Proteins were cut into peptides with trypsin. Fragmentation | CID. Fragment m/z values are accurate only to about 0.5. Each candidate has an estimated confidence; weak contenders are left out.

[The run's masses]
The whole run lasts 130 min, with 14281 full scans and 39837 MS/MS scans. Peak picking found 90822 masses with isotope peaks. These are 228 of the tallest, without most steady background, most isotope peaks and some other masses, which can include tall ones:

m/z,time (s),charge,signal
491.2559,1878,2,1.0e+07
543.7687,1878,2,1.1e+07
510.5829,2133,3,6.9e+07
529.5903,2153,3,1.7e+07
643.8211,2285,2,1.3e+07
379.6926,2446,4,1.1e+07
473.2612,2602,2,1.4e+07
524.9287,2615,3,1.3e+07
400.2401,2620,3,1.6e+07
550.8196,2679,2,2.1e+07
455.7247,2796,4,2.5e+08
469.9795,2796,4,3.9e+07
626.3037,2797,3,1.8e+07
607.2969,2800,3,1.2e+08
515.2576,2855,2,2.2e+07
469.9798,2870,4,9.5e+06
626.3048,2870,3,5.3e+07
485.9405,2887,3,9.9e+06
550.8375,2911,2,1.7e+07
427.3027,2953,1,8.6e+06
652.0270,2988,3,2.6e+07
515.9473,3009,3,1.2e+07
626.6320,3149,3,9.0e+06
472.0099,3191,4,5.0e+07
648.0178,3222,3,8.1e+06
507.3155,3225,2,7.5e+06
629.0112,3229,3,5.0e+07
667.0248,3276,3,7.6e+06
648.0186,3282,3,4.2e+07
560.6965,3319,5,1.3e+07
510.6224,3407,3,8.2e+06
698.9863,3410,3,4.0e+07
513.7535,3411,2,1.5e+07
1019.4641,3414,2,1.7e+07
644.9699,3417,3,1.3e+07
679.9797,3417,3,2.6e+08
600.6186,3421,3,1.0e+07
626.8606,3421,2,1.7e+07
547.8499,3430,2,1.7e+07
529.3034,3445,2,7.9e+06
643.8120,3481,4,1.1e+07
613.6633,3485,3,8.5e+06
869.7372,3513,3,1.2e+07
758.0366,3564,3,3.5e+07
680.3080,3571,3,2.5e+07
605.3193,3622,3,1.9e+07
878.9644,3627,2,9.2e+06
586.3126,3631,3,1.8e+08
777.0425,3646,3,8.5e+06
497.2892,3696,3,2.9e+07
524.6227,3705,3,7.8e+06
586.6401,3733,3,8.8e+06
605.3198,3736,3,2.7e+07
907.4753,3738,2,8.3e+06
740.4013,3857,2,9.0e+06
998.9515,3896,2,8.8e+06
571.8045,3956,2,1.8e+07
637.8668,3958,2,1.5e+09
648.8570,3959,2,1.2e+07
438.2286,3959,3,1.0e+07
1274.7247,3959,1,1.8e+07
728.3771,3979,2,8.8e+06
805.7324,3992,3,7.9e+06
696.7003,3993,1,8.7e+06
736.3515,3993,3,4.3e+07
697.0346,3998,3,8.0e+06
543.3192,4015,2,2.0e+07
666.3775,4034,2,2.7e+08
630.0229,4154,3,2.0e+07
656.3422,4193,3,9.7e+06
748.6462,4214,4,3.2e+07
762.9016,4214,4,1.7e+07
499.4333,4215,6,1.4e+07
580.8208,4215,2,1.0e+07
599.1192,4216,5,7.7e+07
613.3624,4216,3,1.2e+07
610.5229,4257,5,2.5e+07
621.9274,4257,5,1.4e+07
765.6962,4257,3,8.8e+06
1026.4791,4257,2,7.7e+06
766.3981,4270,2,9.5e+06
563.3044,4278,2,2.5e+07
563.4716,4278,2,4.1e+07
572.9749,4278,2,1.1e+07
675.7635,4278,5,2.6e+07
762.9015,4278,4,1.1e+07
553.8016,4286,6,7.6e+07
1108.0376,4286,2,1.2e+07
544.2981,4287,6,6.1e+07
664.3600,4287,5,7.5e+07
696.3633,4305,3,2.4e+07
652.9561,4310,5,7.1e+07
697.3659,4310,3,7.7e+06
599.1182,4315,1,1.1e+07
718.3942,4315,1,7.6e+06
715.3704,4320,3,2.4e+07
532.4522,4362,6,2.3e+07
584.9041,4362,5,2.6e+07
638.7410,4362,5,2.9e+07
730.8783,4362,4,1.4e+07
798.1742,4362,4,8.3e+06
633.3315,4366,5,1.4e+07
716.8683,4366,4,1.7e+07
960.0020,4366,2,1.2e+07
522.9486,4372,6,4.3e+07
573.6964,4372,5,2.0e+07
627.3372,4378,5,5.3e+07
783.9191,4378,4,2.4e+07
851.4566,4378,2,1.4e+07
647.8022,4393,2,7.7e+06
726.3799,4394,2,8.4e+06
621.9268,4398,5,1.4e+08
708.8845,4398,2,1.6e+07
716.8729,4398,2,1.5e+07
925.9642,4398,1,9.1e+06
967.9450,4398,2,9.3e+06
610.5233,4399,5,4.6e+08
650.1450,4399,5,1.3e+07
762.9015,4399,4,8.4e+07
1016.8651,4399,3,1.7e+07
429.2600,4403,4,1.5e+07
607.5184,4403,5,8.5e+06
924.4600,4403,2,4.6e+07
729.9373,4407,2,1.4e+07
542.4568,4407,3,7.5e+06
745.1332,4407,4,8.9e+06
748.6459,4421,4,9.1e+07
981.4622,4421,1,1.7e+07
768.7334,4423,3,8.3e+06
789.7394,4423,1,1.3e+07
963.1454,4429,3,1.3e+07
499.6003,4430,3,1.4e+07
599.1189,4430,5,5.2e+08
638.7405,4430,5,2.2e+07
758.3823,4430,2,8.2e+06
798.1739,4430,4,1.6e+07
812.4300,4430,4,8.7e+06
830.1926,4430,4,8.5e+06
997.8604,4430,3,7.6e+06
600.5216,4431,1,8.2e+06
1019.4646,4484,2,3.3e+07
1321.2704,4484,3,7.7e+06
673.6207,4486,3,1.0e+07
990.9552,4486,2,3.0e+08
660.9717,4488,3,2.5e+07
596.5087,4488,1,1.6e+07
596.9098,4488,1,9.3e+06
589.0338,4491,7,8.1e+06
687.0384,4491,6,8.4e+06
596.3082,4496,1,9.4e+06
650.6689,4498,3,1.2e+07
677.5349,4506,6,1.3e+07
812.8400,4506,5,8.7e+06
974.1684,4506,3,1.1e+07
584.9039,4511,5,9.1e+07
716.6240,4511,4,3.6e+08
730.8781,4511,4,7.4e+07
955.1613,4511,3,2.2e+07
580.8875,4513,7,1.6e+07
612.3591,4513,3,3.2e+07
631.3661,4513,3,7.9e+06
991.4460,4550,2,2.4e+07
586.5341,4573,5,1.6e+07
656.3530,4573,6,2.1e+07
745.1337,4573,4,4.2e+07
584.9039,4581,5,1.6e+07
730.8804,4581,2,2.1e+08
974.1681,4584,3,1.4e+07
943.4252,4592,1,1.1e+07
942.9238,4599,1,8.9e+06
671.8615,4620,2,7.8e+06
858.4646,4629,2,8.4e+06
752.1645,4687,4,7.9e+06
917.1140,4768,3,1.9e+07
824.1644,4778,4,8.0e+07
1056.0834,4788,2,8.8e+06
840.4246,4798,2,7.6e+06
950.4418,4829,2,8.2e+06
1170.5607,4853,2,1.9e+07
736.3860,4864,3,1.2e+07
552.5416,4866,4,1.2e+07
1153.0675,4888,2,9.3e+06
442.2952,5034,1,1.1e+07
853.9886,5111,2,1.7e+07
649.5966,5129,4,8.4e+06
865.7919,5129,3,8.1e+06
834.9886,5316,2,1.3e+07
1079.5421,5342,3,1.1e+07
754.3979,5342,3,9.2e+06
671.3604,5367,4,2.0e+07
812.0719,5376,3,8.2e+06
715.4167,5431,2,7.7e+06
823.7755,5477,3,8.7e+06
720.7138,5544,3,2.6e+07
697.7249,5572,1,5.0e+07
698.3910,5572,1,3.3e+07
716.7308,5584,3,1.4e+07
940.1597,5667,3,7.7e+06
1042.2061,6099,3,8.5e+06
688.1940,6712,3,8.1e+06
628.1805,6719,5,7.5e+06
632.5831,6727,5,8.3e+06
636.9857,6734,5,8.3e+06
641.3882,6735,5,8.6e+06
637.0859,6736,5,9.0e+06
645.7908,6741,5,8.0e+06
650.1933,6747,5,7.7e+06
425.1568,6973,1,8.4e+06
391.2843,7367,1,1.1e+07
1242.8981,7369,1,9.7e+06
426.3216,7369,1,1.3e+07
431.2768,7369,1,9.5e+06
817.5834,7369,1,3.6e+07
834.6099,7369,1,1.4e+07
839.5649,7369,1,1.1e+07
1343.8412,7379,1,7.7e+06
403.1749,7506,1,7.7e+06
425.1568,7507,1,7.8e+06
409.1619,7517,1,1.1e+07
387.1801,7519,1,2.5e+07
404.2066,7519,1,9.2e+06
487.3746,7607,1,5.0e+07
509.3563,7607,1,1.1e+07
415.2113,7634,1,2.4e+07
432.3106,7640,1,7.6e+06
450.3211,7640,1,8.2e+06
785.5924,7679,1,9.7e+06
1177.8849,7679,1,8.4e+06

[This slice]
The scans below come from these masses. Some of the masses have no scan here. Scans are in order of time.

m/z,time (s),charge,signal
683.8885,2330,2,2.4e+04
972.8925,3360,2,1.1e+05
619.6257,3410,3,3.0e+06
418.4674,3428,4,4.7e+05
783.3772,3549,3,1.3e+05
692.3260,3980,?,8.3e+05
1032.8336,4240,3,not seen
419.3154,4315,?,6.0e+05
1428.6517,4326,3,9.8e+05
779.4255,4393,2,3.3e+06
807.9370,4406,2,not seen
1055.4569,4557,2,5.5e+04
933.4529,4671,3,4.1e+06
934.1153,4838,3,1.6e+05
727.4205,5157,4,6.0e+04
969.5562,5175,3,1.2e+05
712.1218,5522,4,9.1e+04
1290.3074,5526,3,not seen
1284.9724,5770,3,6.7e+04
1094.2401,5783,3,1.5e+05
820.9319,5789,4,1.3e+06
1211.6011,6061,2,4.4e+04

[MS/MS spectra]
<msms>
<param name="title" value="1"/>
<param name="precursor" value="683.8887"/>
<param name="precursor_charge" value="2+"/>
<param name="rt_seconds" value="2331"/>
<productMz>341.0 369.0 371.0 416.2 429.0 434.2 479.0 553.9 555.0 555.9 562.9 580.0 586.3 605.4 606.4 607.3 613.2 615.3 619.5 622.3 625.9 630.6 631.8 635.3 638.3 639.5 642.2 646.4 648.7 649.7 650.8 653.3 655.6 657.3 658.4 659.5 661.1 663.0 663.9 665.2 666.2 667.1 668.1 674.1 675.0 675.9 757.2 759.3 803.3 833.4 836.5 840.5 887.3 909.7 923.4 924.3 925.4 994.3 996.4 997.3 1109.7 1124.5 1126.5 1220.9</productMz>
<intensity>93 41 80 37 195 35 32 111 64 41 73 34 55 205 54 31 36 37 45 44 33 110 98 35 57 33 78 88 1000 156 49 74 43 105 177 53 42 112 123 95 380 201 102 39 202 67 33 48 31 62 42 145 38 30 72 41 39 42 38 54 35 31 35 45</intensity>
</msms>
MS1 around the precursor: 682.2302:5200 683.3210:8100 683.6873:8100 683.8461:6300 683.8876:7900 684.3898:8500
Ions assigned:
| m/z | ion |
|---|---|
| 586.3 | y6 |
| 836.5 | y8 +HI |
| 923.4 | y9 +S |
| 1109.7 | y11 +GE |
| 1220.9 | b12 |
| 416.2 | a4 |
| 675.0 | p-H2O++ |
| 924.3 | y9 iso1 |
Best match: [Carbamidomethyl]-VTGESHIGGVLLK
Chance of being right: 0.35
Other contenders: something else, probability 0.65

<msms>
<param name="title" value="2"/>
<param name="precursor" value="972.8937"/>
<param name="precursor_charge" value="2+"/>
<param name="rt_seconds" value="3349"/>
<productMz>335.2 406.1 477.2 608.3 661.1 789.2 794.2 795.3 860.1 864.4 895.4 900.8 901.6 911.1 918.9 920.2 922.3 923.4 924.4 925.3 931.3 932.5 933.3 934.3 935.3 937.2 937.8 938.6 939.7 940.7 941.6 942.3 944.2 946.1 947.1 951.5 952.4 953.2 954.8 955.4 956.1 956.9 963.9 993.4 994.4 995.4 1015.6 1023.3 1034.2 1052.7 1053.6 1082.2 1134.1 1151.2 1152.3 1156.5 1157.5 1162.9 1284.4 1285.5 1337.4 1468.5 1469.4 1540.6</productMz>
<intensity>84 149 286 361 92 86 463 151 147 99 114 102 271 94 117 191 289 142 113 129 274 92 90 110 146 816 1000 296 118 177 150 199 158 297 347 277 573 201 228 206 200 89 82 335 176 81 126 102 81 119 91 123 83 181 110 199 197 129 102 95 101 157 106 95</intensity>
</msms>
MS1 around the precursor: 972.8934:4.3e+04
Ions assigned:
| m/z | ion |
|---|---|
| 335.2 | y2 +C[Carbamidomethyl]R |
| 406.1 | y3 +A |
| 477.2 | y4 +A |
| 608.3 | y5 +M |
| 794.2 | y6 +W |
| 922.3 | y7 +Q |
| 993.4 | y8 +A |
| 1156.5 | y9 +Y |
| 1284.4 | y10 +Q |
| 661.1 | b5 |
| 789.2 | b6 +Q |
| 952.4 | b7 +Y |
| 1023.3 | b8 +A |
| 1337.4 | b10 +QW |
| 1468.5 | b11 +M |
| 934.3 | b7-H2O |
| 935.3 | b7-NH3 |
| 963.9 | p-H2O++ |
| 795.3 | y6 iso1 |
| 923.4 | y7 iso1 |
| 953.2 | b7 iso1 |
| 994.4 | y8 iso1 |
| 1285.5 | y10 iso1 |
| 1469.4 | b11 iso1 |
Best match: C[Carbamidomethyl]QDEQQYAQWMAAC[Carbamidomethyl]R
Chance of being right: 0.99

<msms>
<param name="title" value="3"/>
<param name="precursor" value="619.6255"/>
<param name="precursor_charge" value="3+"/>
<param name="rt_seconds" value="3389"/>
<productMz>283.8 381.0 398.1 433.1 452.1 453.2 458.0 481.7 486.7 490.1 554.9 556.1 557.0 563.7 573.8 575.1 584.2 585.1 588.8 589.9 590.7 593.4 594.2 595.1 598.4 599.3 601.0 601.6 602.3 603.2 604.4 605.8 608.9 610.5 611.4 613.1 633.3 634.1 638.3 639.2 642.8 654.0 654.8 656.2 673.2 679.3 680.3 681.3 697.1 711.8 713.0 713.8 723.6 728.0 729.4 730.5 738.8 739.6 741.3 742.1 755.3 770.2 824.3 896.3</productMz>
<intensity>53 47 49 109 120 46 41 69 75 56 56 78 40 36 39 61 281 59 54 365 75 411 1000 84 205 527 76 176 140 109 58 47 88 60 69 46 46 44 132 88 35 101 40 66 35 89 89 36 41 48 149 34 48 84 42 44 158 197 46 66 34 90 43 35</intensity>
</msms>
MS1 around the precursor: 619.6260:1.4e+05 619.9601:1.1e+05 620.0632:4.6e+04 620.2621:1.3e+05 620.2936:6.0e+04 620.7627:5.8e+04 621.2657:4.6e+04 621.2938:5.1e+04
Ions assigned: -
Best match: no reliable match

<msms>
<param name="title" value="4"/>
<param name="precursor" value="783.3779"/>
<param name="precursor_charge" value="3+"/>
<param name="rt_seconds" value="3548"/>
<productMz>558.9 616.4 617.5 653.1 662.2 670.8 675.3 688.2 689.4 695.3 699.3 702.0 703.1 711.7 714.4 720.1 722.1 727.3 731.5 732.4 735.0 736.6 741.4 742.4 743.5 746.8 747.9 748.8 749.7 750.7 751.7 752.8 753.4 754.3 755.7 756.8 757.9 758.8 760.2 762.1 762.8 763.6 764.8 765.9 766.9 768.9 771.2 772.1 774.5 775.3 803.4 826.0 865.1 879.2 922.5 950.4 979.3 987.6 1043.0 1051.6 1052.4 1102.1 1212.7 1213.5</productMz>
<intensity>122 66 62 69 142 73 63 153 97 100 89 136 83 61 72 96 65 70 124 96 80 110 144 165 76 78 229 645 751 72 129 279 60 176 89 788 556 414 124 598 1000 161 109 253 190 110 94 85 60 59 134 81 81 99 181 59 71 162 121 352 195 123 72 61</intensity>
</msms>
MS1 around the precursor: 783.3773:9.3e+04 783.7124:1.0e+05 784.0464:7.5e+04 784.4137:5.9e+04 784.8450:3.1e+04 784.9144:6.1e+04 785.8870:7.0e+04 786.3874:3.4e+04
Ions assigned:
| m/z | ion |
|---|---|
| 558.9 | y10++ |
| 616.4 | y11++ +D |
| 922.5 | y17++ |
| 1051.6 | y19++ +EE |
| 699.3 | b6 |
| 752.8 | b14++ |
Best match: M[Oxidation]VEEGHFAAEDIASRVESLNK
Chance of being right: 0.90

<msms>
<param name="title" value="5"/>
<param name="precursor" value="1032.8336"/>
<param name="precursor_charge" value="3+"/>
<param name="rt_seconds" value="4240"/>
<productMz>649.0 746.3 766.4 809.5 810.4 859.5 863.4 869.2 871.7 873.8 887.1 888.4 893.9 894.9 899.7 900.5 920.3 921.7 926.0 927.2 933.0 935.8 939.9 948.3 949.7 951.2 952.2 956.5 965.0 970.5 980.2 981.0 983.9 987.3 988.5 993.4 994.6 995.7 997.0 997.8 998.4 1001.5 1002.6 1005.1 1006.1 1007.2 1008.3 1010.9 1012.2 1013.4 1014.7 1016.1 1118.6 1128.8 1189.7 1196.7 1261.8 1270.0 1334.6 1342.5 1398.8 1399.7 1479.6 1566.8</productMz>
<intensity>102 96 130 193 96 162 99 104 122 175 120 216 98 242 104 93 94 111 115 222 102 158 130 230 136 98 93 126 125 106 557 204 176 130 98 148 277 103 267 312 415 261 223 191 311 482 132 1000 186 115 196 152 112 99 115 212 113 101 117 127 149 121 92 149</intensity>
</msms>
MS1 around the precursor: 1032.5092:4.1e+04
Ions assigned:
| m/z | ion |
|---|---|
| 746.3 | y6 |
| 1479.6 | y13 |
| 1566.8 | y14 +S |
| 1196.7 | y21++ |
| 1342.5 | y23++ +QY |
| 1398.8 | y24++ +I |
| 809.5 | b13++ |
| 1001.5 | b8-H2O |
Best match: NWIQYKEGFGH[Carbamidomethyl]LSPTGTTEFWLGNEK
Chance of being right: 0.15
Other contenders: NWIQYK[Carbamidomethyl]EGFGHLSPTGTTEFWLGNEK, probability 0.10; NWIQYKE[Carbamidomethyl]GFGHLSPTGTTEFWLGNEK, probability 0.10; something else, probability 0.65
Localization is not certain.

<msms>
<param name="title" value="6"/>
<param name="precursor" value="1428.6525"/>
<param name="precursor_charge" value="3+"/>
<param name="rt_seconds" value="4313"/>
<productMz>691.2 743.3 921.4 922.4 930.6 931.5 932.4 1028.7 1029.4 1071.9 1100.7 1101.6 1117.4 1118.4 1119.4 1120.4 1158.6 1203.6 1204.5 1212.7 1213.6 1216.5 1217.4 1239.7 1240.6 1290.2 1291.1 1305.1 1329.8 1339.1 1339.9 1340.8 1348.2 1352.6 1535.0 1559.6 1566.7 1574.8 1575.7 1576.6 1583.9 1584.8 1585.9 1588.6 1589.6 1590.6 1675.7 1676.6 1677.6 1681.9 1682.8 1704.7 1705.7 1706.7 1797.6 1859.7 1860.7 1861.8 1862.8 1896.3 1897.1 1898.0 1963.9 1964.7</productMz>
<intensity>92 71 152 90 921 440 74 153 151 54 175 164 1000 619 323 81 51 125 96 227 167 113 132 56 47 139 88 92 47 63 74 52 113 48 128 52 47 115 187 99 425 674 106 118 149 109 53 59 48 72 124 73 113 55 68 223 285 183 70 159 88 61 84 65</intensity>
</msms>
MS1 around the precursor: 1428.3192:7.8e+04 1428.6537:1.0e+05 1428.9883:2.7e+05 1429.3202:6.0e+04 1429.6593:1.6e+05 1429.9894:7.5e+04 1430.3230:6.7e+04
Ions assigned:
| m/z | ion |
|---|---|
| 691.2 | y6 |
| 921.4 | y8 +TE |
| 1117.4 | y10 +PV |
| 1216.5 | y11 +V |
| 1588.6 | y14 +PFQ |
| 1675.7 | y15 +S |
| 1859.7 | y17 +PS |
| 930.6 | y17++ |
| 1028.7 | y19++ +PV |
| 1071.9 | y20++ +S |
| 1100.7 | y21++ +G |
| 1239.7 | y23++ +YD |
| 1290.2 | y24++ +T |
| 1339.9 | y25++ +V |
| 1704.7 | b15 |
| 1212.7 | b22++ |
| 1305.1 | b24++ +PS |
| 1348.2 | b25++ +S |
| 1583.9 | b29++ |
| 1681.9 | b31++ +PV |
| 1203.6 | b22-H2O++ |
| 1339.1 | b25-H2O++ |
| 1574.8 | b29-H2O++ |
| 1896.3 | y35++ or b35-H2O++ |
| 922.4 | y8 iso1 |
| 1118.4 | y10 iso1 |
| 1676.6 | y15 iso1 |
| 1860.7 | y17 iso1 |
Best match: VEYTPYEEGVHSVDVTYDGSPVPSSPFQVPVTEGC[Carbamidomethyl]DPSR isolated at M+1
Chance of being right: 0.85
Other contenders: something else, probability 0.15

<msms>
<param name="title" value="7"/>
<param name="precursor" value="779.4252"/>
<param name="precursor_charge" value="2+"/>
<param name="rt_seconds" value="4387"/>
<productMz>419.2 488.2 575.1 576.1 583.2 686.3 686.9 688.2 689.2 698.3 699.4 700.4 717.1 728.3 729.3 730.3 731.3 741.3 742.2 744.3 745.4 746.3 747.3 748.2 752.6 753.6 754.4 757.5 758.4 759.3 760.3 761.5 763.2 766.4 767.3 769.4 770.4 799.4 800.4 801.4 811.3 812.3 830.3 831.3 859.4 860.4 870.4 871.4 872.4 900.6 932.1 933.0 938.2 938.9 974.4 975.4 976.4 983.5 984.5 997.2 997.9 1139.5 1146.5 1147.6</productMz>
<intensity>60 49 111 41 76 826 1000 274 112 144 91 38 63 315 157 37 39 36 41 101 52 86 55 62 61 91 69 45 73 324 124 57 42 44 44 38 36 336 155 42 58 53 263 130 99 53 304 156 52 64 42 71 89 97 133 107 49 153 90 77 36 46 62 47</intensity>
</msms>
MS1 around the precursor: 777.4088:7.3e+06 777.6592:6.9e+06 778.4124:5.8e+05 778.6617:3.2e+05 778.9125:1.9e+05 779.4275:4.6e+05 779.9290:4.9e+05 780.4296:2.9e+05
Ions assigned:
| m/z | ion |
|---|---|
| 419.2 | y3 +MLR |
| 728.3 | y6 +PLV |
| 799.4 | y7 +A |
| 870.4 | y8 +A |
| 983.5 | y9 +L |
| 1146.5 | y10 +Y |
| 686.3 | y12++ +PQ |
| 575.1 | b5 |
| 688.2 | b6 +L |
| 759.3 | b7 +A |
| 830.3 | b8 +A |
| 1139.5 | b11 +PLV |
| 741.3 | b7-H2O |
| 742.2 | b7-NH3 |
| 731.3 | a7 |
| 576.1 | b5 iso1 |
| 689.2 | b6 iso1 |
| 729.3 | y6 iso1 |
| 760.3 | b7 iso1 |
| 800.4 | y7 iso1 |
| 831.3 | b8 iso1 |
| 871.4 | y8 iso1 |
| 984.5 | y9 iso1 |
| 1147.6 | y10 iso1 |
Best match: GEPQYLAAPLVMLR
Chance of being right: 0.99

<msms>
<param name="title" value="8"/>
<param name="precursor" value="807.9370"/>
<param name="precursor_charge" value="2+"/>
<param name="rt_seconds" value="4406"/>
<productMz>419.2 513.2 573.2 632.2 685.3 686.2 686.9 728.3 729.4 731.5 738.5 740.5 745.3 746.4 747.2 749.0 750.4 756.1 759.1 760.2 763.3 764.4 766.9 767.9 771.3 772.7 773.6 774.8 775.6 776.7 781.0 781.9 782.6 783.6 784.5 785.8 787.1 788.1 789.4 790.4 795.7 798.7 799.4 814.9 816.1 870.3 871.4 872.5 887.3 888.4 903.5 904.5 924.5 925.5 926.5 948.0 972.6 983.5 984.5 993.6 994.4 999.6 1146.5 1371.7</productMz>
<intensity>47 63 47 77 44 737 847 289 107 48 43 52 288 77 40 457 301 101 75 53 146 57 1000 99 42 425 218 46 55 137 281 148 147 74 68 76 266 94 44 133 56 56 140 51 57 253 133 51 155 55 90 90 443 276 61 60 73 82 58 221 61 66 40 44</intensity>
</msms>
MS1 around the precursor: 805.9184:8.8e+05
Compared with scan 7, this peptide measures about 57.02 Da heavier. The peaks in common include that scan's y3, y6, y7, y9, y10 and y12++. Moved by the same mass: scan 7's b5 to 632.2, b6 to 745.3, b8 to 887.3.
Ions assigned:
| m/z | ion |
|---|---|
| 419.2 | y3 +MLR |
| 728.3 | y6 +PLV |
| 799.4 | y7 +A |
| 983.5 | y9 +LA |
| 1146.5 | y10 +Y |
| 1371.7 | y12 +PQ |
| 686.2 | y12++ |
| 632.2 | b5 |
| 745.3 | b6 +L |
| 887.3 | b8 +AA |
| 870.3 | y8 or b8-NH3 |
| 729.4 | y6 iso1 |
| 746.4 | b6 iso1 |
| 888.4 | b8 iso1 |
| 984.5 | y9 iso1 |
Best match: [Carbamidomethyl]-GEPQYLAAPLVMLR
Chance of being right: 0.70
Other contenders: something else, probability 0.30

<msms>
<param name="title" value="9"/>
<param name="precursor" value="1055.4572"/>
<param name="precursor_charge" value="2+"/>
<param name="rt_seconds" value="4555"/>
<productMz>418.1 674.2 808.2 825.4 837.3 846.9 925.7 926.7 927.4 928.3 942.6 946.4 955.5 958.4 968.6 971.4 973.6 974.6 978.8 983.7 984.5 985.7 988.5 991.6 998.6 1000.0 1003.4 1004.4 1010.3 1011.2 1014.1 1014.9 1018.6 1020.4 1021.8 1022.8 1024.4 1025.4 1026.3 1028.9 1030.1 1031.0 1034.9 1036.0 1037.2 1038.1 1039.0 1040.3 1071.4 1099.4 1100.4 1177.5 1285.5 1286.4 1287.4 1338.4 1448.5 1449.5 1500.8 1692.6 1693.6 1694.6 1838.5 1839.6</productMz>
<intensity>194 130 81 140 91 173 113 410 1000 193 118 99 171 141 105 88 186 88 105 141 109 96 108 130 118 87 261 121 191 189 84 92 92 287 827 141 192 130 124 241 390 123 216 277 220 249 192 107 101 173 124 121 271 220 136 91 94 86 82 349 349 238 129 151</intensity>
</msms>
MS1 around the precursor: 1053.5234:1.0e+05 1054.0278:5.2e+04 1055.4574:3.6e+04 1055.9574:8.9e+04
Ions assigned:
| m/z | ion |
|---|---|
| 674.2 | y5 |
| 837.3 | y6 +Y |
| 1099.4 | y8 +DF |
| 1285.5 | y10 +GE |
| 1448.5 | y11 +Y |
| 1692.6 | y13 +PF |
| 846.9 | y13++ |
| 926.7 | y14++ +C[Carbamidomethyl] |
| 418.1 | b3 +[Carbamidomethyl]-SLC[Carbamidomethyl] |
| 825.4 | b6 +PFY |
| 1838.5 | b14 |
| 1100.4 | y8 iso1 |
| 1286.4 | y10 iso1 |
| 1449.5 | y11 iso1 |
| 1693.6 | y13 iso1 |
| 1839.6 | b14 iso1 |
Best match: [Carbamidomethyl]-SLC[Carbamidomethyl]PFYGEDFYC[Carbamidomethyl]EIPR
Chance of being right: 0.85
Other contenders: something else, probability 0.15

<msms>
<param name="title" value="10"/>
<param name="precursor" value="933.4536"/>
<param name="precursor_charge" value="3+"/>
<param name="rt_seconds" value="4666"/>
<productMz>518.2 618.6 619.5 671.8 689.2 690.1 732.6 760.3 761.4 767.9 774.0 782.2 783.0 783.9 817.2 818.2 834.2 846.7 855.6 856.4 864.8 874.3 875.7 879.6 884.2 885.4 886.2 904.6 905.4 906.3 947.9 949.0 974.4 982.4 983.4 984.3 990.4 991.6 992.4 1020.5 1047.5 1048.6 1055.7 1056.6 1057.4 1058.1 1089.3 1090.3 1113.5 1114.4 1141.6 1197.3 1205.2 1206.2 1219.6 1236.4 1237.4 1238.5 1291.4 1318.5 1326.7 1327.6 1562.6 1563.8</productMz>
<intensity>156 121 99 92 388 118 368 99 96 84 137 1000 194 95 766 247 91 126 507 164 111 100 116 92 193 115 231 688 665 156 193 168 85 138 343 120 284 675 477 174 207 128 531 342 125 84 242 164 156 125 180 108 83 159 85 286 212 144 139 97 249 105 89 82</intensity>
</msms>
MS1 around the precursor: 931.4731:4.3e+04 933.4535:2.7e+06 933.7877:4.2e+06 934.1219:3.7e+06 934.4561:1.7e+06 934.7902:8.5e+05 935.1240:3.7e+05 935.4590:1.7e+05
Ions assigned:
| m/z | ion |
|---|---|
| 518.2 | y4 |
| 689.2 | y6 +GN |
| 760.3 | y7 +A |
| 817.2 | y8 +G |
| 1089.3 | y11 +GQS |
| 1236.4 | y12 +F |
| 618.6 | y12++ |
| 983.4 | y18++ |
| 834.2 | b8 |
| 990.4 | b9 +R |
| 732.6 | b13++ |
| 1562.6 | b14 +V |
| 782.2 | b14++ |
| 855.6 | b15++ +F |
| 947.9 | b17++ +GQ |
| 991.6 | b18++ +S |
| 1055.7 | b20++ +GA |
| 1291.4 | b24++ |
| 1326.7 | b25++ +A |
| 904.6 | y25+++ or y17++ |
| 690.1 | y6 iso1 |
| 818.2 | y8 iso1 |
| 1090.3 | y11 iso1 |
| 1237.4 | y12 iso1 |
| 1563.8 | b14 iso1 |
Best match: SGPFGQIFRPDNFVFGQSGAGNNWAK
Chance of being right: 0.99

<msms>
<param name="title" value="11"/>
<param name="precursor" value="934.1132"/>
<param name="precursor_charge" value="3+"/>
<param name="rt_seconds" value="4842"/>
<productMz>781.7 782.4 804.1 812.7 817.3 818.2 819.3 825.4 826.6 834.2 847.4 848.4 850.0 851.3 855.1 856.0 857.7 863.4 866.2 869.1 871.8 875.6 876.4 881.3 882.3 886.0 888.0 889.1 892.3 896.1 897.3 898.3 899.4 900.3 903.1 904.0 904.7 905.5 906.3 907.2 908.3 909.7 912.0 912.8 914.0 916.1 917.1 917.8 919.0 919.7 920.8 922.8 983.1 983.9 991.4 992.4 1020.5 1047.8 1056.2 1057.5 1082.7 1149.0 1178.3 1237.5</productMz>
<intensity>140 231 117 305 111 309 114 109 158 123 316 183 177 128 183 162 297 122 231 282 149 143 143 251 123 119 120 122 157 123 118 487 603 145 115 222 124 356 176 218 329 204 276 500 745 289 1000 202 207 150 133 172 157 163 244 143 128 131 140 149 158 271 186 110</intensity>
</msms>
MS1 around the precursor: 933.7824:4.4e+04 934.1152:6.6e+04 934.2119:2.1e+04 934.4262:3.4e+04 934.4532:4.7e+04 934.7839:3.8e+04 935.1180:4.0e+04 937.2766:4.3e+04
Ions assigned: -
Best match: unassigned

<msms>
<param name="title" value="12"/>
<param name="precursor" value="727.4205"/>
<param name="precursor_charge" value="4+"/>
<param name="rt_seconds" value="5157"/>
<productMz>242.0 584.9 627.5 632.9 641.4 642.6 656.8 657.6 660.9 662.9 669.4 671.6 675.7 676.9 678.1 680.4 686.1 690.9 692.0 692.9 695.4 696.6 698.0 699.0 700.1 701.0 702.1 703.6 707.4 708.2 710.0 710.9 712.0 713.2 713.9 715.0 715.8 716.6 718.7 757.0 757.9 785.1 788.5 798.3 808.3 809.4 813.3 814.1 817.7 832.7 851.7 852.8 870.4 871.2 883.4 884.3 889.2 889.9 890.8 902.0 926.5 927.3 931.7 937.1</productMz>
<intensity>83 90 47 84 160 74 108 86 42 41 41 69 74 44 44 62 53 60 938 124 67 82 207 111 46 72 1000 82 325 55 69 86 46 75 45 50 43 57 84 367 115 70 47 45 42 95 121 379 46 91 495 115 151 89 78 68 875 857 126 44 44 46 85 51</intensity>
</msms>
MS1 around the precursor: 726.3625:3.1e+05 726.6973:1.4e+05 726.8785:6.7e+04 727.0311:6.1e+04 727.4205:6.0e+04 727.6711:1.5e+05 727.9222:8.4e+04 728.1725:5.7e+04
Ions assigned:
| m/z | ion |
|---|---|
| 788.5 | y7 |
| 757.0 | y13++ |
| 813.3 | y14++ +I |
| 870.4 | y15++ +L |
| 851.7 | y22+++ |
| 889.2 | y23+++ +I |
| 242.0 | b2 +LQ |
| 584.9 | b10++ |
| 641.4 | b11++ +L |
| 698.0 | b12++ +I |
| 707.4 | b18+++ |
| 656.8 | y17+++ or y11++ |
Best match: LQILSLRDNDLISLPKE[Carbamidomethyl]IGELTQLK
Chance of being right: 0.30
Other contenders: LQILSLRDNDLISLPK[Carbamidomethyl]EIGELTQLK, probability 0.30; LQILSLRDNDLISLPKEIGE[Carbamidomethyl]LTQLK, probability 0.10; something else, probability 0.30
Localization is not certain.

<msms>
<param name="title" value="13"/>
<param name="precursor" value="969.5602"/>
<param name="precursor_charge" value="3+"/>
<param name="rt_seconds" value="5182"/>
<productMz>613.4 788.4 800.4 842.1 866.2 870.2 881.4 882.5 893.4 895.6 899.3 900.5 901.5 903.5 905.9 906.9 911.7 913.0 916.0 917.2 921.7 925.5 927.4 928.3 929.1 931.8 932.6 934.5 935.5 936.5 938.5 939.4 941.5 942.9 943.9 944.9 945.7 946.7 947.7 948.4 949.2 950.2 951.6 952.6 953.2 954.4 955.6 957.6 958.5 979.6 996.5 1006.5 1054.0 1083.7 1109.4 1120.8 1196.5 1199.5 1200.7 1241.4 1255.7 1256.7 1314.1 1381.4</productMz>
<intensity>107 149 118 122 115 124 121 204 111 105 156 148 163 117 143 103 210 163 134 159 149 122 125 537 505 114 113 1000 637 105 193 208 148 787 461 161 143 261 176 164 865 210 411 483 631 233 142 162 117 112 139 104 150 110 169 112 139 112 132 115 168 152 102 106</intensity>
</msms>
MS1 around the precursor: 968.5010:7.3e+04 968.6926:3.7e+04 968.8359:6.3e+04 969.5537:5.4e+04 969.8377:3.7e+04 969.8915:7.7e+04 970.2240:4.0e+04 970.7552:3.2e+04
Ions assigned:
| m/z | ion |
|---|---|
| 788.4 | y7 |
| 901.5 | y8 +I |
| 1255.7 | y11 +PKE |
| 899.3 | y16++ |
| 881.4 | b7 |
| 996.5 | b8 +D |
| 613.4 | b10++ +ND |
| 939.4 | b16++ |
| 979.6 | b8-NH3 |
| 1256.7 | y11 iso1 |
Best match: [Carbamidomethyl]-LQILSLRDNDLISLPKEIGELTQLK
Chance of being right: 0.35
Other contenders: something else, probability 0.65

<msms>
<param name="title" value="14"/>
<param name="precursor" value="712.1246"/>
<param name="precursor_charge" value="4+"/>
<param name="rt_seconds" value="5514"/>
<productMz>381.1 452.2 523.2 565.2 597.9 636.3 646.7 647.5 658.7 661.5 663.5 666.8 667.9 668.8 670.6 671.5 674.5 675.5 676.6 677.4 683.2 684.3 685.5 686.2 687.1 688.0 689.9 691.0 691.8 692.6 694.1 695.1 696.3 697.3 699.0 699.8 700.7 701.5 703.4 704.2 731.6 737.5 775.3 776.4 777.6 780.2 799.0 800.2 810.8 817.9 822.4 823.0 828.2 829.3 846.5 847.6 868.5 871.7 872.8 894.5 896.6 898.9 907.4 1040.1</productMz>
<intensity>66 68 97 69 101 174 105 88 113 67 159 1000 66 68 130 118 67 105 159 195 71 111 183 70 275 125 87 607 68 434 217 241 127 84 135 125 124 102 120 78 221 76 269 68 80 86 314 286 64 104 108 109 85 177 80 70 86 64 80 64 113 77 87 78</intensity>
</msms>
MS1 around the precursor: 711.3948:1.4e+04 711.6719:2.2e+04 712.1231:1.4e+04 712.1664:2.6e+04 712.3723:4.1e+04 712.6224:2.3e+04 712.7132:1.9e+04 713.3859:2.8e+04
Ions assigned:
| m/z | ion |
|---|---|
| 381.1 | y3 +FSK |
| 452.2 | y4 +A |
| 523.2 | y5 +A |
| 636.3 | y6 +L |
| 907.4 | y9 +ASI |
| 691.0 | y13++ |
| 896.6 | b16++ |
| 799.0 | b22+++ |
| 1040.1 | b19-H2O++ |
Best match: [Carbamidomethyl]-RGIHC[Carbamidomethyl]AIDASQTPDIVFASILAAFSK
Chance of being right: 0.40
Other contenders: MVVASDKDGQPVTAEDLGVTGALTVLMK, probability 0.05; RGIH[Carbamidomethyl]C[Carbamidomethyl]AIDASQTPDIVFASILAAFSK, probability 0.05; something else, probability 0.50

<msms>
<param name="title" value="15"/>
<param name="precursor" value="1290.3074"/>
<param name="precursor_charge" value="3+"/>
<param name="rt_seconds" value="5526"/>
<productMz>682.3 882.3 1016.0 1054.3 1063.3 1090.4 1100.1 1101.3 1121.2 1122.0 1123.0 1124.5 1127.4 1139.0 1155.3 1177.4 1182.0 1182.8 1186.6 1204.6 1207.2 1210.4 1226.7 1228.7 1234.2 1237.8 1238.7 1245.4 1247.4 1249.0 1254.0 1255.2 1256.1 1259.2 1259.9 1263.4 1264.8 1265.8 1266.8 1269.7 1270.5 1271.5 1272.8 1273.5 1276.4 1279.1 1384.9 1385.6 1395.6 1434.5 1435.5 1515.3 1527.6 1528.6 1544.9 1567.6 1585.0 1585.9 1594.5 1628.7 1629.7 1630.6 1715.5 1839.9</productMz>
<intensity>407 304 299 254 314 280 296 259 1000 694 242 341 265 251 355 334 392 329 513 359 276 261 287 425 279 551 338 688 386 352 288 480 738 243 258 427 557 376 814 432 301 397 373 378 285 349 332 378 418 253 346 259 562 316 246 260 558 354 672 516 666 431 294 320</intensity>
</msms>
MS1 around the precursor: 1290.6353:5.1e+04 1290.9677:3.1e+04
Ions assigned:
| m/z | ion |
|---|---|
| 682.3 | y5 |
| 882.3 | y7 +TV |
| 1395.6 | y12 |
| 1016.0 | y18++ |
| 1121.2 | y20++ +PL |
| 1177.4 | y21++ +L |
| 1256.1 | y22++ +R |
| 1384.9 | y24++ +EE |
| 1434.5 | y25++ +V |
| 1527.6 | y26++ +W |
| 1628.7 | b13 |
| 1063.3 | b18++ |
| 1544.9 | b27++ |
| 1594.5 | b28++ +V |
| 1054.3 | b18-H2O++ or b18-NH3++ |
| 1237.8 | b21++ or y10 |
Best match: DLEDETLWVEERLPLAQSADYGTNLQTVQLFM[Oxidation]K
Chance of being right: 0.90

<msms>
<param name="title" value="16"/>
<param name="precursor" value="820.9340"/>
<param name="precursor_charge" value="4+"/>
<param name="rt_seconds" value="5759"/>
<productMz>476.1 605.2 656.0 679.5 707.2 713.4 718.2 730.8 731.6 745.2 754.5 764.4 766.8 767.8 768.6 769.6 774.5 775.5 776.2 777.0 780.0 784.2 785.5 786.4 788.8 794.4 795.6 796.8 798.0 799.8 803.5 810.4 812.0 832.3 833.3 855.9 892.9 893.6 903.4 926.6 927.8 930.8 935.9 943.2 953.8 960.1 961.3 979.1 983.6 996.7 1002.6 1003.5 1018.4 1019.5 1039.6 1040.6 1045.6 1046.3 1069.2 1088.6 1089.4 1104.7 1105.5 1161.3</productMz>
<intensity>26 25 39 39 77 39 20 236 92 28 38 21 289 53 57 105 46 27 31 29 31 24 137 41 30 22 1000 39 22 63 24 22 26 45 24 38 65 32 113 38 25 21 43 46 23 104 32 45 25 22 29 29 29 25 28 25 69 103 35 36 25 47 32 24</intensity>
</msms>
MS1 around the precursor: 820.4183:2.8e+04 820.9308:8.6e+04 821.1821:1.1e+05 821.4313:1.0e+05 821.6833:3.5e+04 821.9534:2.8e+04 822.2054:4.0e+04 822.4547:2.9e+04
Ions assigned:
| m/z | ion |
|---|---|
| 605.2 | y5 |
| 730.8 | b19-H2O+++ |
Best match: RIQLLEEELDRAQEQLATALQNLEEAEK
Chance of being right: 0.99

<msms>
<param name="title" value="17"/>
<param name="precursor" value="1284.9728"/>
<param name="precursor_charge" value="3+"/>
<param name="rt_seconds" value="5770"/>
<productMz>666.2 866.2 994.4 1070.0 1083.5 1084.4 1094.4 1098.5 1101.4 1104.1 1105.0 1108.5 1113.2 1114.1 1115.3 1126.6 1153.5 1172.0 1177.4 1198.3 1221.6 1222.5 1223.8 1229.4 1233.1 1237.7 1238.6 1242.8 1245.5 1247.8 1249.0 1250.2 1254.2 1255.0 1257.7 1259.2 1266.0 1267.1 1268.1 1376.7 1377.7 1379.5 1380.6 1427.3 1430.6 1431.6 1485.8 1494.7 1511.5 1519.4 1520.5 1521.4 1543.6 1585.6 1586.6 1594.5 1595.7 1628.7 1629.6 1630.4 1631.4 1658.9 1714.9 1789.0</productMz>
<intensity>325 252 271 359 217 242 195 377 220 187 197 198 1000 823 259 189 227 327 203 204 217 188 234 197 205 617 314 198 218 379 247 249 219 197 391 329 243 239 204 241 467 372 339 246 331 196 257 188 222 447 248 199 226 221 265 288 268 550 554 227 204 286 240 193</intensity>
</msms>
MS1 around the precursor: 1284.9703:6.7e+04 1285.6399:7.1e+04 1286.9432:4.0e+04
Against scan 15, the neutral mass is about 16.00 Da lighter. The peaks in common include that scan's b13 and b28++. Moved by the same mass, divided by the ion's charge: scan 15's y5 to 666.2, y7 to 866.2, y12 to 1379.5, y20++ to 1113.2, y22++ to 1247.8.
Ions assigned:
| m/z | ion |
|---|---|
| 666.2 | y5 |
| 866.2 | y7 +TV |
| 994.4 | y8 +Q |
| 1221.6 | y10 +NL |
| 1379.5 | y12 +GT |
| 1113.2 | y20++ |
| 1247.8 | y22++ +RL |
| 1376.7 | y24++ +EE |
| 1519.4 | y26++ +WV |
| 1101.4 | b9 |
| 1628.7 | b13 |
| 1098.5 | b19++ |
| 1237.7 | b21++ +DY |
| 1266.0 | b22++ +G |
| 1430.6 | b25++ +TNL |
| 1494.7 | b26++ +Q |
| 1594.5 | b28++ +TV |
| 1714.9 | b30++ +QL |
| 1104.1 | y20-H2O++ |
| 1222.5 | y10 iso1 |
| 1380.6 | y12 iso1 |
| 1629.6 | b13 iso1 |
Best match: DLEDETLWVEERLPLAQSADYGTNLQTVQLFMK
Chance of being right: 0.90

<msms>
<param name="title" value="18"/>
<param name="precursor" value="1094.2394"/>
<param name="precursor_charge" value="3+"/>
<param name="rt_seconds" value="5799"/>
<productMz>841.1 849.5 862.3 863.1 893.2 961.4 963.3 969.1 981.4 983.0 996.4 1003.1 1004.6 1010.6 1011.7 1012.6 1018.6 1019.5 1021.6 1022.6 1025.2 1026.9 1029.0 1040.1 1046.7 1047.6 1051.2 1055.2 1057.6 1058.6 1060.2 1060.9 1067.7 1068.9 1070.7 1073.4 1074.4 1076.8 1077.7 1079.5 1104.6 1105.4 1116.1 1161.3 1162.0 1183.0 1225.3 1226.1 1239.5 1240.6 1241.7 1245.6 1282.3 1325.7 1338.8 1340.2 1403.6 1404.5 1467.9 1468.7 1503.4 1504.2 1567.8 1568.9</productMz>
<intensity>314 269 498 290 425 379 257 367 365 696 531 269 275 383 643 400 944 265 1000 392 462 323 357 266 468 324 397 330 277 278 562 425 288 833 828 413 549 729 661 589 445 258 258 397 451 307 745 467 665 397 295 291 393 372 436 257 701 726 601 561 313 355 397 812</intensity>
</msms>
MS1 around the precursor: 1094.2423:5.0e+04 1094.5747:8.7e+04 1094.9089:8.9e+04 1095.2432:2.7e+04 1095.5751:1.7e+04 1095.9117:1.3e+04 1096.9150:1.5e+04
Ions assigned:
| m/z | ion |
|---|---|
| 1073.4 | y9 |
| 1245.6 | y11 +TA |
| 1021.6 | y18++ |
| 1079.5 | y19++ +D |
| 1004.6 | y26+++ |
| 1239.5 | b10 |
| 983.0 | b16++ |
| 1018.6 | b17++ +A |
| 1104.6 | b19++ +TA |
| 1161.3 | b20++ +L |
| 1225.3 | b21++ +Q |
| 1282.3 | b22++ +N |
| 1338.8 | b23++ +L |
| 1403.6 | b24++ +E |
| 1467.9 | b25++ +E |
| 1503.4 | b26++ +A |
| 1567.8 | b27++ +E |
| 1240.6 | b10 iso1 |
Best match: RIQLLEEELDRAQEQLATALQNLEEAEK
Chance of being right: 0.99

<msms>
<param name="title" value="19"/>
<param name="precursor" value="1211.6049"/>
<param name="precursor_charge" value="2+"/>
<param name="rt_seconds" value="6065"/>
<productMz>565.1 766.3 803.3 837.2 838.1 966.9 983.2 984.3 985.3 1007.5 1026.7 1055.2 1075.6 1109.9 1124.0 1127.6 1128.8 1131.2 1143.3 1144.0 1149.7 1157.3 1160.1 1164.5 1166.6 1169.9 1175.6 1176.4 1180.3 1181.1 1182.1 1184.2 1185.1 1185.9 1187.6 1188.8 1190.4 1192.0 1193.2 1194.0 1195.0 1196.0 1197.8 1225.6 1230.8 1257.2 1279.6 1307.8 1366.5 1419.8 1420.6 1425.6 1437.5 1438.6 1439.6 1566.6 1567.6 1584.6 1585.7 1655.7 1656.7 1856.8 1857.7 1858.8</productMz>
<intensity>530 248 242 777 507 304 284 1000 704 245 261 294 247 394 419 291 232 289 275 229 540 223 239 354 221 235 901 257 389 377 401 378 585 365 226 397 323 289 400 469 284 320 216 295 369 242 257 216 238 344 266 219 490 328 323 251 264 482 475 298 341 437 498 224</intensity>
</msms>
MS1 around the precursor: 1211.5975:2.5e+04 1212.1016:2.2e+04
Ions assigned:
| m/z | ion |
|---|---|
| 985.3 | y9 |
| 1143.3 | y11 +SA |
| 1279.6 | b13 |
| 1366.5 | b14 +S |
| 1437.5 | b15 +A |
| 1856.8 | b19 |
| 1566.6 | b16-H2O |
| 1567.6 | b16-NH3 |
| 1584.6 | y15 or b16 |
| 1655.7 | b17 or y16 |
| 1438.6 | b15 iso1 |
| 1857.7 | b19 iso1 |
Best match: AATAPLLEAVDNLSAFASNPEFSS
Chance of being right: 0.50
Other contenders: something else, probability 0.50

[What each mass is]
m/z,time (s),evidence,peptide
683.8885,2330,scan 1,[Carbamidomethyl]-VTGESHIGGVLLK (only a guess)
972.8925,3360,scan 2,C[Carbamidomethyl]QDEQQYAQWMAAC[Carbamidomethyl]R
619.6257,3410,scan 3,not assigned
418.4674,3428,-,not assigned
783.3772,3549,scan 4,M[Oxidation]VEEGHFAAEDIASRVESLNK
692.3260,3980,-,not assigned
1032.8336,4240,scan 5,NWIQYKEGFGH[Carbamidomethyl]LSPTGTTEFWLGNEK (only a guess)
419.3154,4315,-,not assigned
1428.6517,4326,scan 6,VEYTPYEEGVHSVDVTYDGSPVPSSPFQVPVTEGC[Carbamidomethyl]DPSR isolated at M+1
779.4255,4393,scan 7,GEPQYLAAPLVMLR
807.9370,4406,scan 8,[Carbamidomethyl]-GEPQYLAAPLVMLR (uncertain)
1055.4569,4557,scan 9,[Carbamidomethyl]-SLC[Carbamidomethyl]PFYGEDFYC[Carbamidomethyl]EIPR
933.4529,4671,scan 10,SGPFGQIFRPDNFVFGQSGAGNNWAK
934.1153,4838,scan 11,not assigned
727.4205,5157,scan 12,LQILSLRDNDLISLPKE[Carbamidomethyl]IGELTQLK (only a guess)
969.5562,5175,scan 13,[Carbamidomethyl]-LQILSLRDNDLISLPKEIGELTQLK (only a guess)
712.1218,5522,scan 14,[Carbamidomethyl]-RGIHC[Carbamidomethyl]AIDASQTPDIVFASILAAFSK (only a guess)
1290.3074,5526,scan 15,DLEDETLWVEERLPLAQSADYGTNLQTVQLFM[Oxidation]K
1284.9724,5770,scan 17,DLEDETLWVEERLPLAQSADYGTNLQTVQLFMK
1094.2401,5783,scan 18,RIQLLEEELDRAQEQLATALQNLEEAEK
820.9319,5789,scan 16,RIQLLEEELDRAQEQLATALQNLEEAEK
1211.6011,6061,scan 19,AATAPLLEAVDNLSAFASNPEFSS (uncertain)